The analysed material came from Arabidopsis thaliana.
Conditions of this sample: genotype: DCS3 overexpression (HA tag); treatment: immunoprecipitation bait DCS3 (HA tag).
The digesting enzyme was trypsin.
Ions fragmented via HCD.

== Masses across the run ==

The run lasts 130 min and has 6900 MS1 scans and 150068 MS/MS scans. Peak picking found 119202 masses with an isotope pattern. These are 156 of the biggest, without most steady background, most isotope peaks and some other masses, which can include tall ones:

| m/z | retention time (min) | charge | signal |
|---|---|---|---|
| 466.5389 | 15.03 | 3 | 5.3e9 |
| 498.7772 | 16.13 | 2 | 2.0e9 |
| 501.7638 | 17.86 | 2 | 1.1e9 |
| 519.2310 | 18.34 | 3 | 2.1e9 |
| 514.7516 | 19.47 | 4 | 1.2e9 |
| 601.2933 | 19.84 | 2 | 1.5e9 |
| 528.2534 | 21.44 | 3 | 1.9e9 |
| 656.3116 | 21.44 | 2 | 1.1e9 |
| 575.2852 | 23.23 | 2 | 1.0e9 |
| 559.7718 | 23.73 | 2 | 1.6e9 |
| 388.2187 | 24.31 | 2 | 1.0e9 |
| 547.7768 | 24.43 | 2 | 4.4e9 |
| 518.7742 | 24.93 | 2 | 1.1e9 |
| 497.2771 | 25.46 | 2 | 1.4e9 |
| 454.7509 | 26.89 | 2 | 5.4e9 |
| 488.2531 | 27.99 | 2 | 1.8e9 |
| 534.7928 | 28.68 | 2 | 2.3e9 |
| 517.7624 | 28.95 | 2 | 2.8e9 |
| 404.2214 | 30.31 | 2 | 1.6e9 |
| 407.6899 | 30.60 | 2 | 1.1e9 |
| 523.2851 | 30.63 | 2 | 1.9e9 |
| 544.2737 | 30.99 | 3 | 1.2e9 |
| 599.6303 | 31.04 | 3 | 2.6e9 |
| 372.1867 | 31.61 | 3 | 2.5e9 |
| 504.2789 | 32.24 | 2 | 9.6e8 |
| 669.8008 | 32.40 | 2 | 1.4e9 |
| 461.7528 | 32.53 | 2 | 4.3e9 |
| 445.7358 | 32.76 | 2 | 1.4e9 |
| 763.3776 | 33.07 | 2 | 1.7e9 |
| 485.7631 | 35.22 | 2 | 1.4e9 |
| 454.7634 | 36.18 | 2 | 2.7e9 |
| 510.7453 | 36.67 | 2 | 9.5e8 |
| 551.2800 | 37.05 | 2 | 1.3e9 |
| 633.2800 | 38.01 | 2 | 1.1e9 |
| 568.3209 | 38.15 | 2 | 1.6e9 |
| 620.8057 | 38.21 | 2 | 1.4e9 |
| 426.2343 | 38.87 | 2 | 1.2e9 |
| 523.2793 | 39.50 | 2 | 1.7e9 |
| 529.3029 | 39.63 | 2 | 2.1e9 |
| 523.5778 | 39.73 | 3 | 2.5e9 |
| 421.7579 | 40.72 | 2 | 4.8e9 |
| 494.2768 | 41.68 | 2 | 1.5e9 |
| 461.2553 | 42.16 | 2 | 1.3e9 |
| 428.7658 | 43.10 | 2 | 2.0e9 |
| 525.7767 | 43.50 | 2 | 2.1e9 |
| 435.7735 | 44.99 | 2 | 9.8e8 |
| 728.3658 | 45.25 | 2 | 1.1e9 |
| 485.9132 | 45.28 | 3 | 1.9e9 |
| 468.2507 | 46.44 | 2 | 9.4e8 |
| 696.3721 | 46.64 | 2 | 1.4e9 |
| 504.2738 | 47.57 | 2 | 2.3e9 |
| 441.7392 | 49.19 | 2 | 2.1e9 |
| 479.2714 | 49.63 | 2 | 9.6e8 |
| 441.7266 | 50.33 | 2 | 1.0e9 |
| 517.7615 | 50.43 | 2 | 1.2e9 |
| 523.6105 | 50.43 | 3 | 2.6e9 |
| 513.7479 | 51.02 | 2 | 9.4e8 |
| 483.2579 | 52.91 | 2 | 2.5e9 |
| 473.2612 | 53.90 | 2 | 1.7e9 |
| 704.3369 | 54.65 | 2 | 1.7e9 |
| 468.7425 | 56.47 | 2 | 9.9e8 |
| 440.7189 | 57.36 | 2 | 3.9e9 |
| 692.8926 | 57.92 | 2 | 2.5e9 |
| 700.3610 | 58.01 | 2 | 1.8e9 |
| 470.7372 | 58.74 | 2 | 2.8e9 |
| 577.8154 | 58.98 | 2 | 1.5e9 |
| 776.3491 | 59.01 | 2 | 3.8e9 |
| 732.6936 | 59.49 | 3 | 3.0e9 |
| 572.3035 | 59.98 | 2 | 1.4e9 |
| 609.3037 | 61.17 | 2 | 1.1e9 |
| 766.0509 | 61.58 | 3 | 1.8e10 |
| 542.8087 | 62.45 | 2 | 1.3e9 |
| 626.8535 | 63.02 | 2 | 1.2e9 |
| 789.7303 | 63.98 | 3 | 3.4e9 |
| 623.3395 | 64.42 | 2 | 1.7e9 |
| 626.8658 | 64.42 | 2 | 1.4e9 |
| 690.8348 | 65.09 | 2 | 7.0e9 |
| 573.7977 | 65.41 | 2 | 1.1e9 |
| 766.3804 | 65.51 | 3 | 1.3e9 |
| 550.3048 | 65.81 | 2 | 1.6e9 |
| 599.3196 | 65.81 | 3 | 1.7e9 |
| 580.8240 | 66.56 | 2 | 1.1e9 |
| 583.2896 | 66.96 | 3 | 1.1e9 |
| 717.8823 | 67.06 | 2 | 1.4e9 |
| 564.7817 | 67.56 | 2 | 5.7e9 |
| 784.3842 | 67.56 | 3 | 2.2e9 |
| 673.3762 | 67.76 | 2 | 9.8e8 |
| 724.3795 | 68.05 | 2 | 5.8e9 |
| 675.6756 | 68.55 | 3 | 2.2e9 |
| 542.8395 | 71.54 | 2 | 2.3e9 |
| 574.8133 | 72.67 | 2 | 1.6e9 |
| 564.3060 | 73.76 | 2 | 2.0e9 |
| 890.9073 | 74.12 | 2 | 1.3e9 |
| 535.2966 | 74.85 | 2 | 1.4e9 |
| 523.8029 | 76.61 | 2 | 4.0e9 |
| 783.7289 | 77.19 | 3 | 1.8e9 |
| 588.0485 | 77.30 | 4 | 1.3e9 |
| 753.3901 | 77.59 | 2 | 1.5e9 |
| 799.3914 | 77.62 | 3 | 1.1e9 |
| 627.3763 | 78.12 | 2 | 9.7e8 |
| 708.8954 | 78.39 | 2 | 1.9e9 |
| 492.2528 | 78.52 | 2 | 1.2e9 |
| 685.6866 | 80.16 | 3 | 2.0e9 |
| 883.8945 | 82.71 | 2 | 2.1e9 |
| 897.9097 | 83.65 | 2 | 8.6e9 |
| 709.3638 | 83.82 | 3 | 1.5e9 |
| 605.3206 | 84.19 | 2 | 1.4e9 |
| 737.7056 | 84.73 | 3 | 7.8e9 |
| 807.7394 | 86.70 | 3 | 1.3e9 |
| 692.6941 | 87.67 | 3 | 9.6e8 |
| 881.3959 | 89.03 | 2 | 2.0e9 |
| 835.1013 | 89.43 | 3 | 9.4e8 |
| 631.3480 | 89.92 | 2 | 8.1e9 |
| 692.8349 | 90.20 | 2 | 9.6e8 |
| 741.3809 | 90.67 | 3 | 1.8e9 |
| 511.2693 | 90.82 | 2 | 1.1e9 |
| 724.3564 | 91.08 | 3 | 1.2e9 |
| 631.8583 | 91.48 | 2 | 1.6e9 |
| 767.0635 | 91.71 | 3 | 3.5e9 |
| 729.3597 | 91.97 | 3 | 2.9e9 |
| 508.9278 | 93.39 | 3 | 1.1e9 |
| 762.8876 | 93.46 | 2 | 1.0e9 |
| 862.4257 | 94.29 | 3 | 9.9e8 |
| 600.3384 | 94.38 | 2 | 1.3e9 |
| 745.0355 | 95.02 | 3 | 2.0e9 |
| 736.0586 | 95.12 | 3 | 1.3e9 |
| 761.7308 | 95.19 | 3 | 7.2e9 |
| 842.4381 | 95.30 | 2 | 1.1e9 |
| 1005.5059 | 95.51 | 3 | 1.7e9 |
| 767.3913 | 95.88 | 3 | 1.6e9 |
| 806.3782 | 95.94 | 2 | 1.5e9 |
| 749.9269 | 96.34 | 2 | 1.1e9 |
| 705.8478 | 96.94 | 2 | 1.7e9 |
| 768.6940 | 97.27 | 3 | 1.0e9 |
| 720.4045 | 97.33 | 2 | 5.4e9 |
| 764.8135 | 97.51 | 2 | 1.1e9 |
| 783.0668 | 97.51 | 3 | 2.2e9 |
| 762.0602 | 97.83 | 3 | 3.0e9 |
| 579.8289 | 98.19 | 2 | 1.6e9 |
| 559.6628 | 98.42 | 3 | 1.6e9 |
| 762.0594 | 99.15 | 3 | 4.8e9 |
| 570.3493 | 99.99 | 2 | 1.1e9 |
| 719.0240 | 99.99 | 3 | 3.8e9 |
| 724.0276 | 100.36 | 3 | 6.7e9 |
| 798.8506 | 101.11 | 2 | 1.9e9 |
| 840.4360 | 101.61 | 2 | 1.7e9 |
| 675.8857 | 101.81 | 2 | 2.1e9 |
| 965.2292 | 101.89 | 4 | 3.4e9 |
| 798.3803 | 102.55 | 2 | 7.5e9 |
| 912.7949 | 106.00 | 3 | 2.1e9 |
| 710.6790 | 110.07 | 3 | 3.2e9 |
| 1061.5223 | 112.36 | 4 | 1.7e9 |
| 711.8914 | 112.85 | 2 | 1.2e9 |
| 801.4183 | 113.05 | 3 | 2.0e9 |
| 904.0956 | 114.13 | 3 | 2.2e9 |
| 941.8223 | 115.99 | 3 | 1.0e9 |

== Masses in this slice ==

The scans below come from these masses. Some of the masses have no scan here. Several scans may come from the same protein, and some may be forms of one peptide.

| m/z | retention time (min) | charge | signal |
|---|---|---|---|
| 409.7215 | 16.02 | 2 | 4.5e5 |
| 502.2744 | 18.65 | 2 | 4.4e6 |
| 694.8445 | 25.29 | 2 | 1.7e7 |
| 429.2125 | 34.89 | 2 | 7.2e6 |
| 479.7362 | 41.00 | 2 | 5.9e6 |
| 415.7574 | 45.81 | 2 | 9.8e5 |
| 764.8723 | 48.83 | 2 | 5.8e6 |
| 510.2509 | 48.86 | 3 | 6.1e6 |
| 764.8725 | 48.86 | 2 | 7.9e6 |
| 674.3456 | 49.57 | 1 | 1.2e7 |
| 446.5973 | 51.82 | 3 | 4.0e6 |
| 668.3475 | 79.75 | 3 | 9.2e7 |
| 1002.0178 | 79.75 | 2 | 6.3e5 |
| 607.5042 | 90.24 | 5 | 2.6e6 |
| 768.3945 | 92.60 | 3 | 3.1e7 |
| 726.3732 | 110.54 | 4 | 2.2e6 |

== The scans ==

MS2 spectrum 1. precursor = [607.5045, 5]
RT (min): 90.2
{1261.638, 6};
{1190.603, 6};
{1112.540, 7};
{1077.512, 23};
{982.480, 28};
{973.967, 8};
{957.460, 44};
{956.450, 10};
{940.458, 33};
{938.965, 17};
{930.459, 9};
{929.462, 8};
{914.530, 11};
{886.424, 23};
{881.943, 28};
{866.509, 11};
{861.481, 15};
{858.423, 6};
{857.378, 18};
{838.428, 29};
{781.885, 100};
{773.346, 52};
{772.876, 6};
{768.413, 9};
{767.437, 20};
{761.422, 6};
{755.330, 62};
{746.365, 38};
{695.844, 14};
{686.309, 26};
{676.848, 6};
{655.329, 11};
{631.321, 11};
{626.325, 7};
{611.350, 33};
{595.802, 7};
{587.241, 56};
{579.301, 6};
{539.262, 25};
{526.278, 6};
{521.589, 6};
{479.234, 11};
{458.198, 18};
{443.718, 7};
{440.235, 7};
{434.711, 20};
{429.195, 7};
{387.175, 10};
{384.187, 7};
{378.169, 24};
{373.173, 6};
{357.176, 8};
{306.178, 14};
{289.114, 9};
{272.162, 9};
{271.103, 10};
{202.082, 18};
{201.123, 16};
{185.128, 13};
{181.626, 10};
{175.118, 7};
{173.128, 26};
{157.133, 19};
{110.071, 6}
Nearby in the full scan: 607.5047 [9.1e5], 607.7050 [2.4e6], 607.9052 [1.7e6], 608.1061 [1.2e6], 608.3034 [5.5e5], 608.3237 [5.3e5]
Annotated peaks: y1 175.118; y3 440.235; y5 655.329; y6 768.413; y8 940.458; y9 1077.512; y9^2+ 539.262; y10 1190.603; y10^2+ 595.802; y11 1261.638; y11^2+ 631.321; y12^2+ 695.844; y13^2+ 746.365; y14^2+ 781.885; y14^3+ 521.589; y15^2+ 838.428; y16^2+ 881.943; y17^2+ 938.965; y18^2+ 982.480; b4 458.198; b5 587.241; b6 686.309; b7 773.346; b7^2+ 387.175; b8 886.424; b8^2+ 443.718; b9 957.460; b9^2+ 479.234; y14-H2O^2+ 772.876; y17-NH3^2+ 930.459; y18-NH3^2+ 973.967; b7-H2O 755.330; b7-H2O^2+ 378.169; b8-H2O^2+ 434.711; a9 929.462; int LA-CO 157.133; int SL-CO 173.128; int LA 185.128; int SL 201.123; int SN 202.082; int SNS-H2O 271.103; int SLA 272.162; int SNS 289.114; int ATEA 373.173; immonium H 110.071
Potential peptides: {"RDADEVSLALSNSIATEALHGDISQHQR": 0.99}
Source protein: DEAD-box ATP-dependent RNA helicase 3, chloroplastic (RH3, Q8L7S8)

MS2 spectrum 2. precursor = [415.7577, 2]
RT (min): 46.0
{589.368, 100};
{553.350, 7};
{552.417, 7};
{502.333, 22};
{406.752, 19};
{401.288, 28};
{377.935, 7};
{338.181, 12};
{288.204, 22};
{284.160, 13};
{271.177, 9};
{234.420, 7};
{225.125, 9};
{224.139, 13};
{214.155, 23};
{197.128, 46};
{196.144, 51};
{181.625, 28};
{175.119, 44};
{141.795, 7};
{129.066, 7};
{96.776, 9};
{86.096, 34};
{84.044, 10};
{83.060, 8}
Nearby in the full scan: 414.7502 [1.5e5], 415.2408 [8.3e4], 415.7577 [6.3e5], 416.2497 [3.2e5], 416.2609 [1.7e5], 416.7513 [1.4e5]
Annotated peaks: y1 175.119; y2 288.204; y3 401.288; y4 502.333; y5 589.368; y2-NH3 271.177; b2-H2O 224.139; b2-NH3 225.125; a2 214.155; precursor-H2O^2+ 406.752; immonium Q-NH3 84.044; immonium L/I 86.096
Potential peptides: {"QLSTLIR": 0.20, "QLSTLLR": 0.20, "QLSTILR": 0.20, "QISTLLR": 0.20, "another sequence or form": 0.20}
Source protein: Uncharacterized protein (C24_LOCUS7997, A0A5S9WZ03), if the peptide is right

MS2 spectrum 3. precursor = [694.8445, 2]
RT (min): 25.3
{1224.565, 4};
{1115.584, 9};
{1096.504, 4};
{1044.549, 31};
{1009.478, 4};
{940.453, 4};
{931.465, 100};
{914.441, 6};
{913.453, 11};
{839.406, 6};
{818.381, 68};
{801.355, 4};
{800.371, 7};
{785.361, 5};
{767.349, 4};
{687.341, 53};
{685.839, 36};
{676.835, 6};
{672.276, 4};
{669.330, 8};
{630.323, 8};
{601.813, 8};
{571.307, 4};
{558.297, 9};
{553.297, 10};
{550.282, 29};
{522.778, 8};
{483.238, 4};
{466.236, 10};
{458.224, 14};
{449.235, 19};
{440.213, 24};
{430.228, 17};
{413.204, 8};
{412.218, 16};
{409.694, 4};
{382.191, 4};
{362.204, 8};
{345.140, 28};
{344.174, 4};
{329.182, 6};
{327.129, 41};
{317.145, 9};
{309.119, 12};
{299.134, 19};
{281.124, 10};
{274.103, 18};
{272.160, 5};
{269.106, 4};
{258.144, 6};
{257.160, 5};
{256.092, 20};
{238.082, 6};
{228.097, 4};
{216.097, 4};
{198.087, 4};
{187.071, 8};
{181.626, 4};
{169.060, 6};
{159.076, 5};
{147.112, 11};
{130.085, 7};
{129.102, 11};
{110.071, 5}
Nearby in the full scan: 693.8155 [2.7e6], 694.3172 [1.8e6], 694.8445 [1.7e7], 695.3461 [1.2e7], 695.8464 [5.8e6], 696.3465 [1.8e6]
Annotated peaks: y1 147.112; y3 362.204; y4 449.235; y5 550.282; y6 687.341; y6^2+ 344.174; y7 818.381; y7^2+ 409.694; y8 931.465; y8^2+ 466.236; y9 1044.549; y9^2+ 522.778; y10 1115.584; y10^2+ 558.297; y11^2+ 601.813; y12^2+ 630.323; b2 187.071; b3 274.103; b4 345.140; b5 458.224; b6 571.307; b8 839.406; b9 940.453; y1-H2O 129.102; y1-NH3 130.085; y2-H2O 257.160; y2-NH3 258.144; y6-H2O 669.330; y7-H2O 800.371; y7-NH3 801.355; y8-H2O 913.453; y8-NH3 914.441; b2-H2O 169.060; b3-H2O 256.092; b4-H2O 327.129; b5-H2O 440.213; b6-H2O 553.297; b10-H2O 1009.478; b11-H2O 1096.504; b12-H2O 1224.565; a2 159.076; a4 317.145; a5 430.228; precursor-H2O^2+ 685.839; int SQ-H2O 198.087; int SQ 216.097; int MH 269.106; int SAI 272.160; int GSAI 329.182; int LMH 382.191; int LMHT 483.238; immonium H 110.071
Potential peptides: {"EGSAILMHTSSQK": 0.99}
Source protein: DEAD-box ATP-dependent RNA helicase 3, chloroplastic (RH3, Q8L7S8)

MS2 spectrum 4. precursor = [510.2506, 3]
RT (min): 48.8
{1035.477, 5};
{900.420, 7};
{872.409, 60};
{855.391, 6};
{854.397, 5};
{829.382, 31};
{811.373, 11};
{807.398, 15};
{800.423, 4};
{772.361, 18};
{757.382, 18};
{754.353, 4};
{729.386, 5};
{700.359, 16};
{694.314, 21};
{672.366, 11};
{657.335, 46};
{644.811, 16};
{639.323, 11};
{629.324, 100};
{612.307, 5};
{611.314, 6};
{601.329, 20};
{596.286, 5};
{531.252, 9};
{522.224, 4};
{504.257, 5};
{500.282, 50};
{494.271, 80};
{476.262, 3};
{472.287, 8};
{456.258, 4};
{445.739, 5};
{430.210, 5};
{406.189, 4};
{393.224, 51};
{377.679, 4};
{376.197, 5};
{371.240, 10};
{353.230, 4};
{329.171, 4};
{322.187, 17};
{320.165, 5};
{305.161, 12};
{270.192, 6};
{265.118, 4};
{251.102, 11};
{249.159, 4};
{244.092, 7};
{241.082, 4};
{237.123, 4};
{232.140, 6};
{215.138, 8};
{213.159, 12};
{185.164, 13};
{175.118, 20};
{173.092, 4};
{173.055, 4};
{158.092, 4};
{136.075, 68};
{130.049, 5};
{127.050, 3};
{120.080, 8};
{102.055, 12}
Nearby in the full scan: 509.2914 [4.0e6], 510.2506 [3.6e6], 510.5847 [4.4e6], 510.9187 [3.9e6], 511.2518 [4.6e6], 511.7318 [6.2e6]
Annotated peaks: y1 175.118; y2 322.187; y3 393.224; y4 494.271; y5 657.335; y5^2+ 329.171; y6 772.361; y7 829.382; y8 900.420; b2 270.192; b3 371.240; b4 500.282; b5 629.324; b6 700.359; b7 757.382; b8 872.409; b9 1035.477; y1-NH3 158.092; y2-NH3 305.161; y3-NH3 376.197; y4-H2O 476.262; y5-H2O 639.323; y5-H2O^2+ 320.165; y6-H2O 754.353; y6-H2O^2+ 377.679; y7-H2O 811.373; y7-H2O^2+ 406.189; b3-H2O 353.230; b5-H2O 611.314; b8-H2O 854.397; b8-NH3 855.391; a4 472.287; a5 601.329; a6 672.366; a7 729.386; int GD 173.055; int TA 173.092; int LT 215.138; int YT-CO 237.123; int AGD 244.092; int YT 265.118; immonium E 102.055; immonium F 120.080; immonium Y 136.075
Potential peptides: {"RLTEEAGDYTAFR": 0.99}
Source protein: DEAD-box ATP-dependent RNA helicase 3, chloroplastic (RH3, Q8L7S8)

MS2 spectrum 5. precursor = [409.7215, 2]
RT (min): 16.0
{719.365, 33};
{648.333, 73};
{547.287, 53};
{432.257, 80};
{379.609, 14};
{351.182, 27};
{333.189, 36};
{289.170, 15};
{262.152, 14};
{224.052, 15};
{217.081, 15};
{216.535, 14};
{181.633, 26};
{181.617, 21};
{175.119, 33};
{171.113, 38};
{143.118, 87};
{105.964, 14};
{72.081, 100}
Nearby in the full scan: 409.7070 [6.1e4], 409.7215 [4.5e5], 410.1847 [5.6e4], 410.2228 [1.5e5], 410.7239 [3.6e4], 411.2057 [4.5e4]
Annotated peaks: y1 175.119; y2 262.152; y3 333.189; y4 432.257; y5 547.287; y6 648.333; y7 719.365; b2 171.113; y7-H2O^2+ 351.182; a2 143.118; int TD 217.081; immonium V 72.081
Potential peptides: {"VATDVASR": 0.99}
Source protein: DEAD-box ATP-dependent RNA helicase 3, chloroplastic (RH3, Q8L7S8)

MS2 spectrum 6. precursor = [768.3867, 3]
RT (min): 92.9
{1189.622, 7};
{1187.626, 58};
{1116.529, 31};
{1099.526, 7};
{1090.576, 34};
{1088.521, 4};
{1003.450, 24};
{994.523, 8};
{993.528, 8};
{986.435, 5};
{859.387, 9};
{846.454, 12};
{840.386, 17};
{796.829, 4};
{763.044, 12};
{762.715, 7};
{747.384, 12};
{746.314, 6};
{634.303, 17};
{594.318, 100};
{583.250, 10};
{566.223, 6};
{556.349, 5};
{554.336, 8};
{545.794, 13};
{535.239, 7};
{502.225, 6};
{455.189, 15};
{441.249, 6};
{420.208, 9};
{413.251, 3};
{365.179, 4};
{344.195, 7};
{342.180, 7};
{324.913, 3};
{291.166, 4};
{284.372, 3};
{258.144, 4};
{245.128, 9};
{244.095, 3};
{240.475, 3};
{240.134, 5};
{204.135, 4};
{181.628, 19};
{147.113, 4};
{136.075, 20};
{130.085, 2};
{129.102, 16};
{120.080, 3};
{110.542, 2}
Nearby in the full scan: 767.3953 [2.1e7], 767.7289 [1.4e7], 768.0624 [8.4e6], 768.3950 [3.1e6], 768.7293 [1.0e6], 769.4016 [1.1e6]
Annotated peaks: y1 147.113; y2 204.135; y3 291.166; y4 420.208; y5 535.239; y6 634.303; y7 747.384; y8 846.454; y9 993.528; y10 1090.576; y10^2+ 545.794; y11 1187.626; y11^2+ 594.318; b2 258.144; b8 840.386; b9 1003.450; b9^2+ 502.225; b10 1116.529; y1-H2O 129.102; y1-NH3 130.085; b2-H2O 240.134; precursor-NH3^3+ 762.715; int PF 245.128; int PPF 342.180; int PFV 344.195; int PPFV 441.249; int PGAND 455.189; int PPFVI 554.336; int PFVIV 556.349; int PGANDQ 583.250; immonium F 120.080; immonium Y 136.075; precursor-NH3^3+ iso1 763.044; y9 iso1 994.523
Potential peptides: {"KEPGANDQYLPPFVIVDESGK": 0.99}
Source protein: 2,3-bisphosphoglycerate-independent phosphoglycerate mutase 1 (PGM1, O04499)

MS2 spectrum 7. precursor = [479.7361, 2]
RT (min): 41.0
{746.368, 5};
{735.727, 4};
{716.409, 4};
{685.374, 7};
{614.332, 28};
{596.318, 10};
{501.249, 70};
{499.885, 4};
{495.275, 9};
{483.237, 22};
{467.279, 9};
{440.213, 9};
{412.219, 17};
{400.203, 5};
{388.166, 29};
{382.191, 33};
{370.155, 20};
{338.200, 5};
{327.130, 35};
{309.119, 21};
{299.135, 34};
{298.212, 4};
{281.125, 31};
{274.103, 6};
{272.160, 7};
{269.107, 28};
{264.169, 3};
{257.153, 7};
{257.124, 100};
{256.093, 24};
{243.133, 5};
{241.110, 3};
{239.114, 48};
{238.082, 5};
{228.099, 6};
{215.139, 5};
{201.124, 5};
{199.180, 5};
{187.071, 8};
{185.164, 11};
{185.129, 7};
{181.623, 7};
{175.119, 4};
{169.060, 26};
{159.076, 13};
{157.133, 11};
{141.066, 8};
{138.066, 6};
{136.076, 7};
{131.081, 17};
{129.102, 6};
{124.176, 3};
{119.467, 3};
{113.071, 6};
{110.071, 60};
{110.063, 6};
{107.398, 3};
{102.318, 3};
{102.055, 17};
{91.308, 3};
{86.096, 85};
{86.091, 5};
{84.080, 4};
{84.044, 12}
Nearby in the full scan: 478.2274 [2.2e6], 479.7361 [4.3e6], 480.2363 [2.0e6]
Compared with scan 3, the neutral mass is about 430.22 Da lighter. Shared peaks include scan 3's b2 and b3. Moved by the same mass: that scan's y6 to 257.124 (y2 here), y7 to 388.166 (y3 here), y8 to 501.249 (y4 here), y9 to 614.332 (y5 here), y10 to 685.374 (y6 here).
Annotated peaks: y2 257.124; y3 388.166; y4 501.249; y5 614.332; y6 685.374; b2 187.071; b3 274.103; y2-H2O 239.114; y3-H2O 370.155; y4-H2O 483.237; y5-H2O 596.318; b2-H2O 169.060; b3-H2O 256.093; b4-H2O 327.130; b5-H2O 440.213; a1 102.055; a2 159.076; int AI-CO 157.133; int AI 185.129; int MH-CO 241.110; int MH 269.107; int SAI 272.160; int AIL 298.212; int LMH 382.191; int ILMH 495.275; immonium E-H2O 84.044; immonium L/I 86.096; immonium H 110.071
Potential peptides: {"EGSAILMHT": 0.99}
Source protein: DEAD-box ATP-dependent RNA helicase 3, chloroplastic (RH3, Q8L7S8)

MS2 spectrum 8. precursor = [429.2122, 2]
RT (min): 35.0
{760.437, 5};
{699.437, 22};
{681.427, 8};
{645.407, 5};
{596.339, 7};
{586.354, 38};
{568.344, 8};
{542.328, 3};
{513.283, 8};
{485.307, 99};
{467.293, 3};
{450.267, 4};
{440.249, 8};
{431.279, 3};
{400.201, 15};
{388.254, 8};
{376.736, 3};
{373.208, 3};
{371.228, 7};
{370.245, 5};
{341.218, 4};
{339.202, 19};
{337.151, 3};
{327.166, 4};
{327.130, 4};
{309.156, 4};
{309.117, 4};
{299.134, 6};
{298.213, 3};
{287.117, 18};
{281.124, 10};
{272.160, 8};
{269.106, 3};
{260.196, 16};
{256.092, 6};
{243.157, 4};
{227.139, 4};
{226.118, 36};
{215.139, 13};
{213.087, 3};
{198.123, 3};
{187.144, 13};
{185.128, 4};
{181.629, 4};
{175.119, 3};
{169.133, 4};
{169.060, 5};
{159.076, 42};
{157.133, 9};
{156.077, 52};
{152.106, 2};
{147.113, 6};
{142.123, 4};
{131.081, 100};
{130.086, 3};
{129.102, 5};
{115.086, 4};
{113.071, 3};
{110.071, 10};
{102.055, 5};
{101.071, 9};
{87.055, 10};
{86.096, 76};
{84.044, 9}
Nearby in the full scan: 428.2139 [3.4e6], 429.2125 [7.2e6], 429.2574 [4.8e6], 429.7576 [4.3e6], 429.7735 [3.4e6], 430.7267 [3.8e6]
Against scan 7, this peptide measures about 101.05 Da lighter. Shifted by that mass: that scan's y2 to 156.077 (y1 here), y3 to 287.117 (y2 here), y4 to 400.201 (y3 here), y5 to 513.283 (y4 here).
Annotated peaks: y1 156.077; y2 287.117; y3 400.201; y4 513.283; y2-H2O 269.106; b2-H2O 169.060; b3-H2O 256.092; b4-H2O 327.130; a1 102.055; a2 159.076; int SAI 272.160; int AIL 298.213; immonium E-H2O 84.044; immonium L/I 86.096; immonium H 110.071
Potential peptides: {"EGSAILMH": 0.98}
Source protein: DEAD-box ATP-dependent RNA helicase 3, chloroplastic (RH3, Q8L7S8)

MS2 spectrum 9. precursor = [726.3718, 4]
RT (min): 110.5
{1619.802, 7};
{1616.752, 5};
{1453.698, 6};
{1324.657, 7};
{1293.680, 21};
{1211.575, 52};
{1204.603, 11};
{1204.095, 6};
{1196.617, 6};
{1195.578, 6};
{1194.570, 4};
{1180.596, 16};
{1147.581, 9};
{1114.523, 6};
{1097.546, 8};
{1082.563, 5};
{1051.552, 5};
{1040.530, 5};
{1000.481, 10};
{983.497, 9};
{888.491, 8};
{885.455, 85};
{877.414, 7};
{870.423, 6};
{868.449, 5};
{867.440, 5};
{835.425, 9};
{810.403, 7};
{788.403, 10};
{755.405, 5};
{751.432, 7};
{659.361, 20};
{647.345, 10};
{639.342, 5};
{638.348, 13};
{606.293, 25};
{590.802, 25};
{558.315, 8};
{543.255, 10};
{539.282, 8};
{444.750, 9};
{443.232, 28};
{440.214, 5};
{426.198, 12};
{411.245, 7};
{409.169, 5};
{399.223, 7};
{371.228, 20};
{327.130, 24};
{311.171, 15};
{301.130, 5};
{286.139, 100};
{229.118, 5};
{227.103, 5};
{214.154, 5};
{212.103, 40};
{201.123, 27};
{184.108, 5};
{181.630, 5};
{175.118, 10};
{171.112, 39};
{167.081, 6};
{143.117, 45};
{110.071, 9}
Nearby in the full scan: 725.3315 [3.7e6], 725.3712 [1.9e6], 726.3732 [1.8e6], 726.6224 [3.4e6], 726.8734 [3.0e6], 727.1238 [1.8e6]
Annotated peaks: y1 175.118; y3 411.245; y4 558.315; y5 659.361; y6 788.403; y7 885.455; y7^2+ 443.232; y8 1000.481; y9 1114.523; y10 1211.575; y10^2+ 606.293; y11 1324.657; y12 1453.698; y13 1616.752; y14^2+ 877.414; y16^2+ 983.497; y18^2+ 1097.546; y20^2+ 1204.095; y21^3+ 835.425; b2 171.112; b3 286.139; b4 399.223; y7-H2O 867.440; y20-NH3^2+ 1195.578; a2 143.117; a4 371.228; int PN-CO 184.108; int LD-CO 201.123; int PN 212.103; int PE 227.103; int LD 229.118; int HY 301.130; int PNV 311.171; int PND 327.130; int PNVD 426.198; int DIPN 440.214; int PNVDL 539.282; int IHYE 543.255; int PNVDLV 638.348; immonium H 110.071; y7-H2O iso1 868.449; y20^2+ iso1 1204.603
Potential peptides: {"GLDIPNVDLVIHYELPNDPETFVHR": 0.99}
Source protein: DEAD-box ATP-dependent RNA helicase 3, chloroplastic (RH3, Q8L7S8)

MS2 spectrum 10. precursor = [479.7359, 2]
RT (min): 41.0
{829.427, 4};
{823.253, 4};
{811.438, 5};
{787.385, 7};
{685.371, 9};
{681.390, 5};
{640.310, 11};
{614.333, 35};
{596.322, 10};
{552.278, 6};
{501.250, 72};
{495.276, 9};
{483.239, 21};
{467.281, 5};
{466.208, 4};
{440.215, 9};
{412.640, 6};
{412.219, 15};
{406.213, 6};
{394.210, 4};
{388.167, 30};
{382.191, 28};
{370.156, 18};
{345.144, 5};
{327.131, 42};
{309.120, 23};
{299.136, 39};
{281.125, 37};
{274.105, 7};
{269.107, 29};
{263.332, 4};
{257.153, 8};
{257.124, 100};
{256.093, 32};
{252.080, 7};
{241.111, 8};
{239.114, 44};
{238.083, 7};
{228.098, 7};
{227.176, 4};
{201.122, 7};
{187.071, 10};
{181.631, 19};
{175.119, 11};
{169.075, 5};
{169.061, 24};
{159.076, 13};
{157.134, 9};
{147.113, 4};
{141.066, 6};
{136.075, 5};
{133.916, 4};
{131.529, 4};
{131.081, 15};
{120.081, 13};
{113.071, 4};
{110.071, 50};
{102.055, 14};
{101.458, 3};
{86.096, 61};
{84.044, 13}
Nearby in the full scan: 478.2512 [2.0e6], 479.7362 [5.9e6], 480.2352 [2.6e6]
The same precursor as scan 7 and at about the same time. The peaks in common include scan 7's b2, b3, y2, y3, y4, y5 and y6.
Annotated peaks: y2 257.124; y3 388.167; y4 501.250; y5 614.333; y6 685.371; y8 829.427; b2 187.071; b3 274.105; b4 345.144; y2-H2O 239.114; y3-H2O 370.156; y4-H2O 483.239; y5-H2O 596.322; y8-H2O^2+ 406.213; b2-H2O 169.061; b3-H2O 256.093; b4-H2O 327.131; b5-H2O 440.215; a1 102.055; a2 159.076; int IL 227.176; int MH-CO 241.111; int MH 269.107; int LMH 382.191; int ILMH 495.276; immonium E-H2O 84.044; immonium L/I 86.096; immonium H 110.071
Potential peptides: {"EGSAILMHT": 0.99}
Source protein: DEAD-box ATP-dependent RNA helicase 3, chloroplastic (RH3, Q8L7S8)

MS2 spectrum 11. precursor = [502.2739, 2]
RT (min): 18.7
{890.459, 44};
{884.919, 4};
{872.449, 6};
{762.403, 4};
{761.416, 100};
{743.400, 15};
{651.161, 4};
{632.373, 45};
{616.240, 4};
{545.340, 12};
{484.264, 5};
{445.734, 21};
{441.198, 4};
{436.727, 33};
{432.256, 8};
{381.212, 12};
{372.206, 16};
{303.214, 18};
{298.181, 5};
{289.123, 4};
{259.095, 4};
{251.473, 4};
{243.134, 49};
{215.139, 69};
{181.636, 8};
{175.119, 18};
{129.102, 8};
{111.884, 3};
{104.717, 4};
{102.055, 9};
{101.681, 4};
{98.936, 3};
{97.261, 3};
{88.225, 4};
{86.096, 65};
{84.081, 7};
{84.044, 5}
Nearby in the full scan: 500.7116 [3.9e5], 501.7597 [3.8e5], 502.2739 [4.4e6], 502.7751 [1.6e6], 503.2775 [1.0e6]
Annotated peaks: y1 175.119; y2 303.214; y3 432.256; y4 545.340; y5 632.373; y6 761.416; y6^2+ 381.212; y7 890.459; y7^2+ 445.734; b2 243.134; y6-H2O 743.400; y6-H2O^2+ 372.206; y7-H2O 872.449; y7-H2O^2+ 436.727; b4-H2O 441.198; a2 215.139; immonium E-H2O 84.044; immonium K-NH3 84.081; immonium L/I 86.096; immonium E 102.055
Potential peptides: {"LEESLEKR": 0.99}
Source protein: DEAD-box ATP-dependent RNA helicase 3, chloroplastic (RH3, Q8L7S8)

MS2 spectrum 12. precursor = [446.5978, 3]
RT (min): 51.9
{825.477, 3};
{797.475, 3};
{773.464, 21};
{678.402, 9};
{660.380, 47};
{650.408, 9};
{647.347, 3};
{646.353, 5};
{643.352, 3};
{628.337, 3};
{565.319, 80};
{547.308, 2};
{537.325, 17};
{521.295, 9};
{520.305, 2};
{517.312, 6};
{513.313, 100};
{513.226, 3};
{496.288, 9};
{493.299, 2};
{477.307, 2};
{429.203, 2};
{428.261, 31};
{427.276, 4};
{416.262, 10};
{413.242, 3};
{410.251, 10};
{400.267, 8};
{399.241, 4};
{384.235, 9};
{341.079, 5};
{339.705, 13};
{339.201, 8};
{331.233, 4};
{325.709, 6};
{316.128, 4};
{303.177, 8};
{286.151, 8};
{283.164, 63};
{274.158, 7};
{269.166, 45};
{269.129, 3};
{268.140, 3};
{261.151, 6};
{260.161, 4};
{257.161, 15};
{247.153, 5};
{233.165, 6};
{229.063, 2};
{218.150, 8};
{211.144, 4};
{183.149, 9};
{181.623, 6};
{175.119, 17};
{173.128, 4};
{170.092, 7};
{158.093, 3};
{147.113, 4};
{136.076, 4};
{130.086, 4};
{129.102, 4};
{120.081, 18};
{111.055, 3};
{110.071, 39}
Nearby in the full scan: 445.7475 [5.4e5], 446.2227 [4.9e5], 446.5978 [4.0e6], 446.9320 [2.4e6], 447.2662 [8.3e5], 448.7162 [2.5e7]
Annotated peaks: y1 175.119; y2 303.177; y3 416.262; y4 513.313; y4^2+ 257.161; y5 660.380; y6 773.464; b4 428.261; b5 565.319; b5^2+ 283.164; b6 678.402; b6^2+ 339.705; b7 825.477; b7^2+ 413.242; y1-NH3 158.093; y2-NH3 286.151; y4-NH3 496.288; y5-NH3 643.352; b4-H2O 410.251; b5-H2O 547.308; b5-H2O^2+ 274.158; a4 400.267; a5 537.325; a6 650.408; a7 797.475; int PI-CO 183.149; int PI 211.144; int PIQ 339.201; immonium H 110.071; immonium F 120.081
Potential peptides: {"RGITHLFPIQR": 0.99}
Source protein: DEAD-box ATP-dependent RNA helicase 3, chloroplastic (RH3, Q8L7S8)

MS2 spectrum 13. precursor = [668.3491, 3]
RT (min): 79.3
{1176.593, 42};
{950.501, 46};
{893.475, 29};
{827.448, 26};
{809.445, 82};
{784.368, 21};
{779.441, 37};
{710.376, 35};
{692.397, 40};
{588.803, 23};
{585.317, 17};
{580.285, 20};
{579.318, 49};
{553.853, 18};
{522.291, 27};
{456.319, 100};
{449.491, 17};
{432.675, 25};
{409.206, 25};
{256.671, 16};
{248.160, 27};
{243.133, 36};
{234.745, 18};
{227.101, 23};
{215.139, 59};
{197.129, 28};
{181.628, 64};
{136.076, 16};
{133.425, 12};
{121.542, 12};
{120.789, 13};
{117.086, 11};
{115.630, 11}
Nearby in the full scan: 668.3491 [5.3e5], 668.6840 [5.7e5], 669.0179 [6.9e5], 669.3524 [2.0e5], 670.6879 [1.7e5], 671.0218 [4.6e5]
Annotated peaks: y2 248.160; y5 579.318; y6 692.397; y7 779.441; y8 893.475; y9 950.501; y11 1176.593; y11^2+ 588.803; b2 243.133; b7 827.448; y11-NH3^2+ 580.285; b6-H2O 710.376; b7-H2O 809.445; a2 215.139; int VP 197.129; int PE 227.101
Potential peptides: {"ELLEKDVPEGNSLSMITK": 0.90}
Source protein: DEAD-box ATP-dependent RNA helicase 3, chloroplastic (RH3, Q8L7S8)

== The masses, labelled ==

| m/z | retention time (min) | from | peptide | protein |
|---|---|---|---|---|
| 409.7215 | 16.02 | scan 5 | VATDVASR | RH3 |
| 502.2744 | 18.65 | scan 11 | LEESLEKR | RH3 |
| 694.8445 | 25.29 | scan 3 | EGSAILMHTSSQK | RH3 |
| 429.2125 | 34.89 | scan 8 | EGSAILMH | RH3 |
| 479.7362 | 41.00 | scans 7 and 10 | EGSAILMHT | RH3 |
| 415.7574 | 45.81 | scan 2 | QLSTLIR (only a guess) | Uncharacterized protein (A0A5S9WZ03), if the peptide is right |
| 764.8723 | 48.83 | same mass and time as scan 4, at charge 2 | RLTEEAGDYTAFR | RH3 |
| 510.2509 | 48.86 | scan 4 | RLTEEAGDYTAFR | RH3 |
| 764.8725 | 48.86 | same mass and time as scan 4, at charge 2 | RLTEEAGDYTAFR | RH3 |
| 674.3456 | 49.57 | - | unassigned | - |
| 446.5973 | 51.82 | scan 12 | RGITHLFPIQR | RH3 |
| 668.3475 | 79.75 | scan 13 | ELLEKDVPEGNSLSMITK | RH3 |
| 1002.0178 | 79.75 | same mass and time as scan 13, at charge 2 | ELLEKDVPEGNSLSMITK | RH3 |
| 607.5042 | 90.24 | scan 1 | RDADEVSLALSNSIATEALHGDISQHQR | RH3 |
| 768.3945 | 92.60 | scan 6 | KEPGANDQYLPPFVIVDESGK | PGM1 |
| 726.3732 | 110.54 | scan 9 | GLDIPNVDLVIHYELPNDPETFVHR | RH3 |

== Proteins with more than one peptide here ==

- Scans 1, 3, 4, 5, 7, 8, 9, 10, 11, 12 and 13: 10 peptides of DEAD-box ATP-dependent RNA helicase 3, chloroplastic (RH3, Q8L7S8). These scans cover residues 113-130, 163-175, 362-389, 405-437, 447-459 and 610-627 of its 748 residues.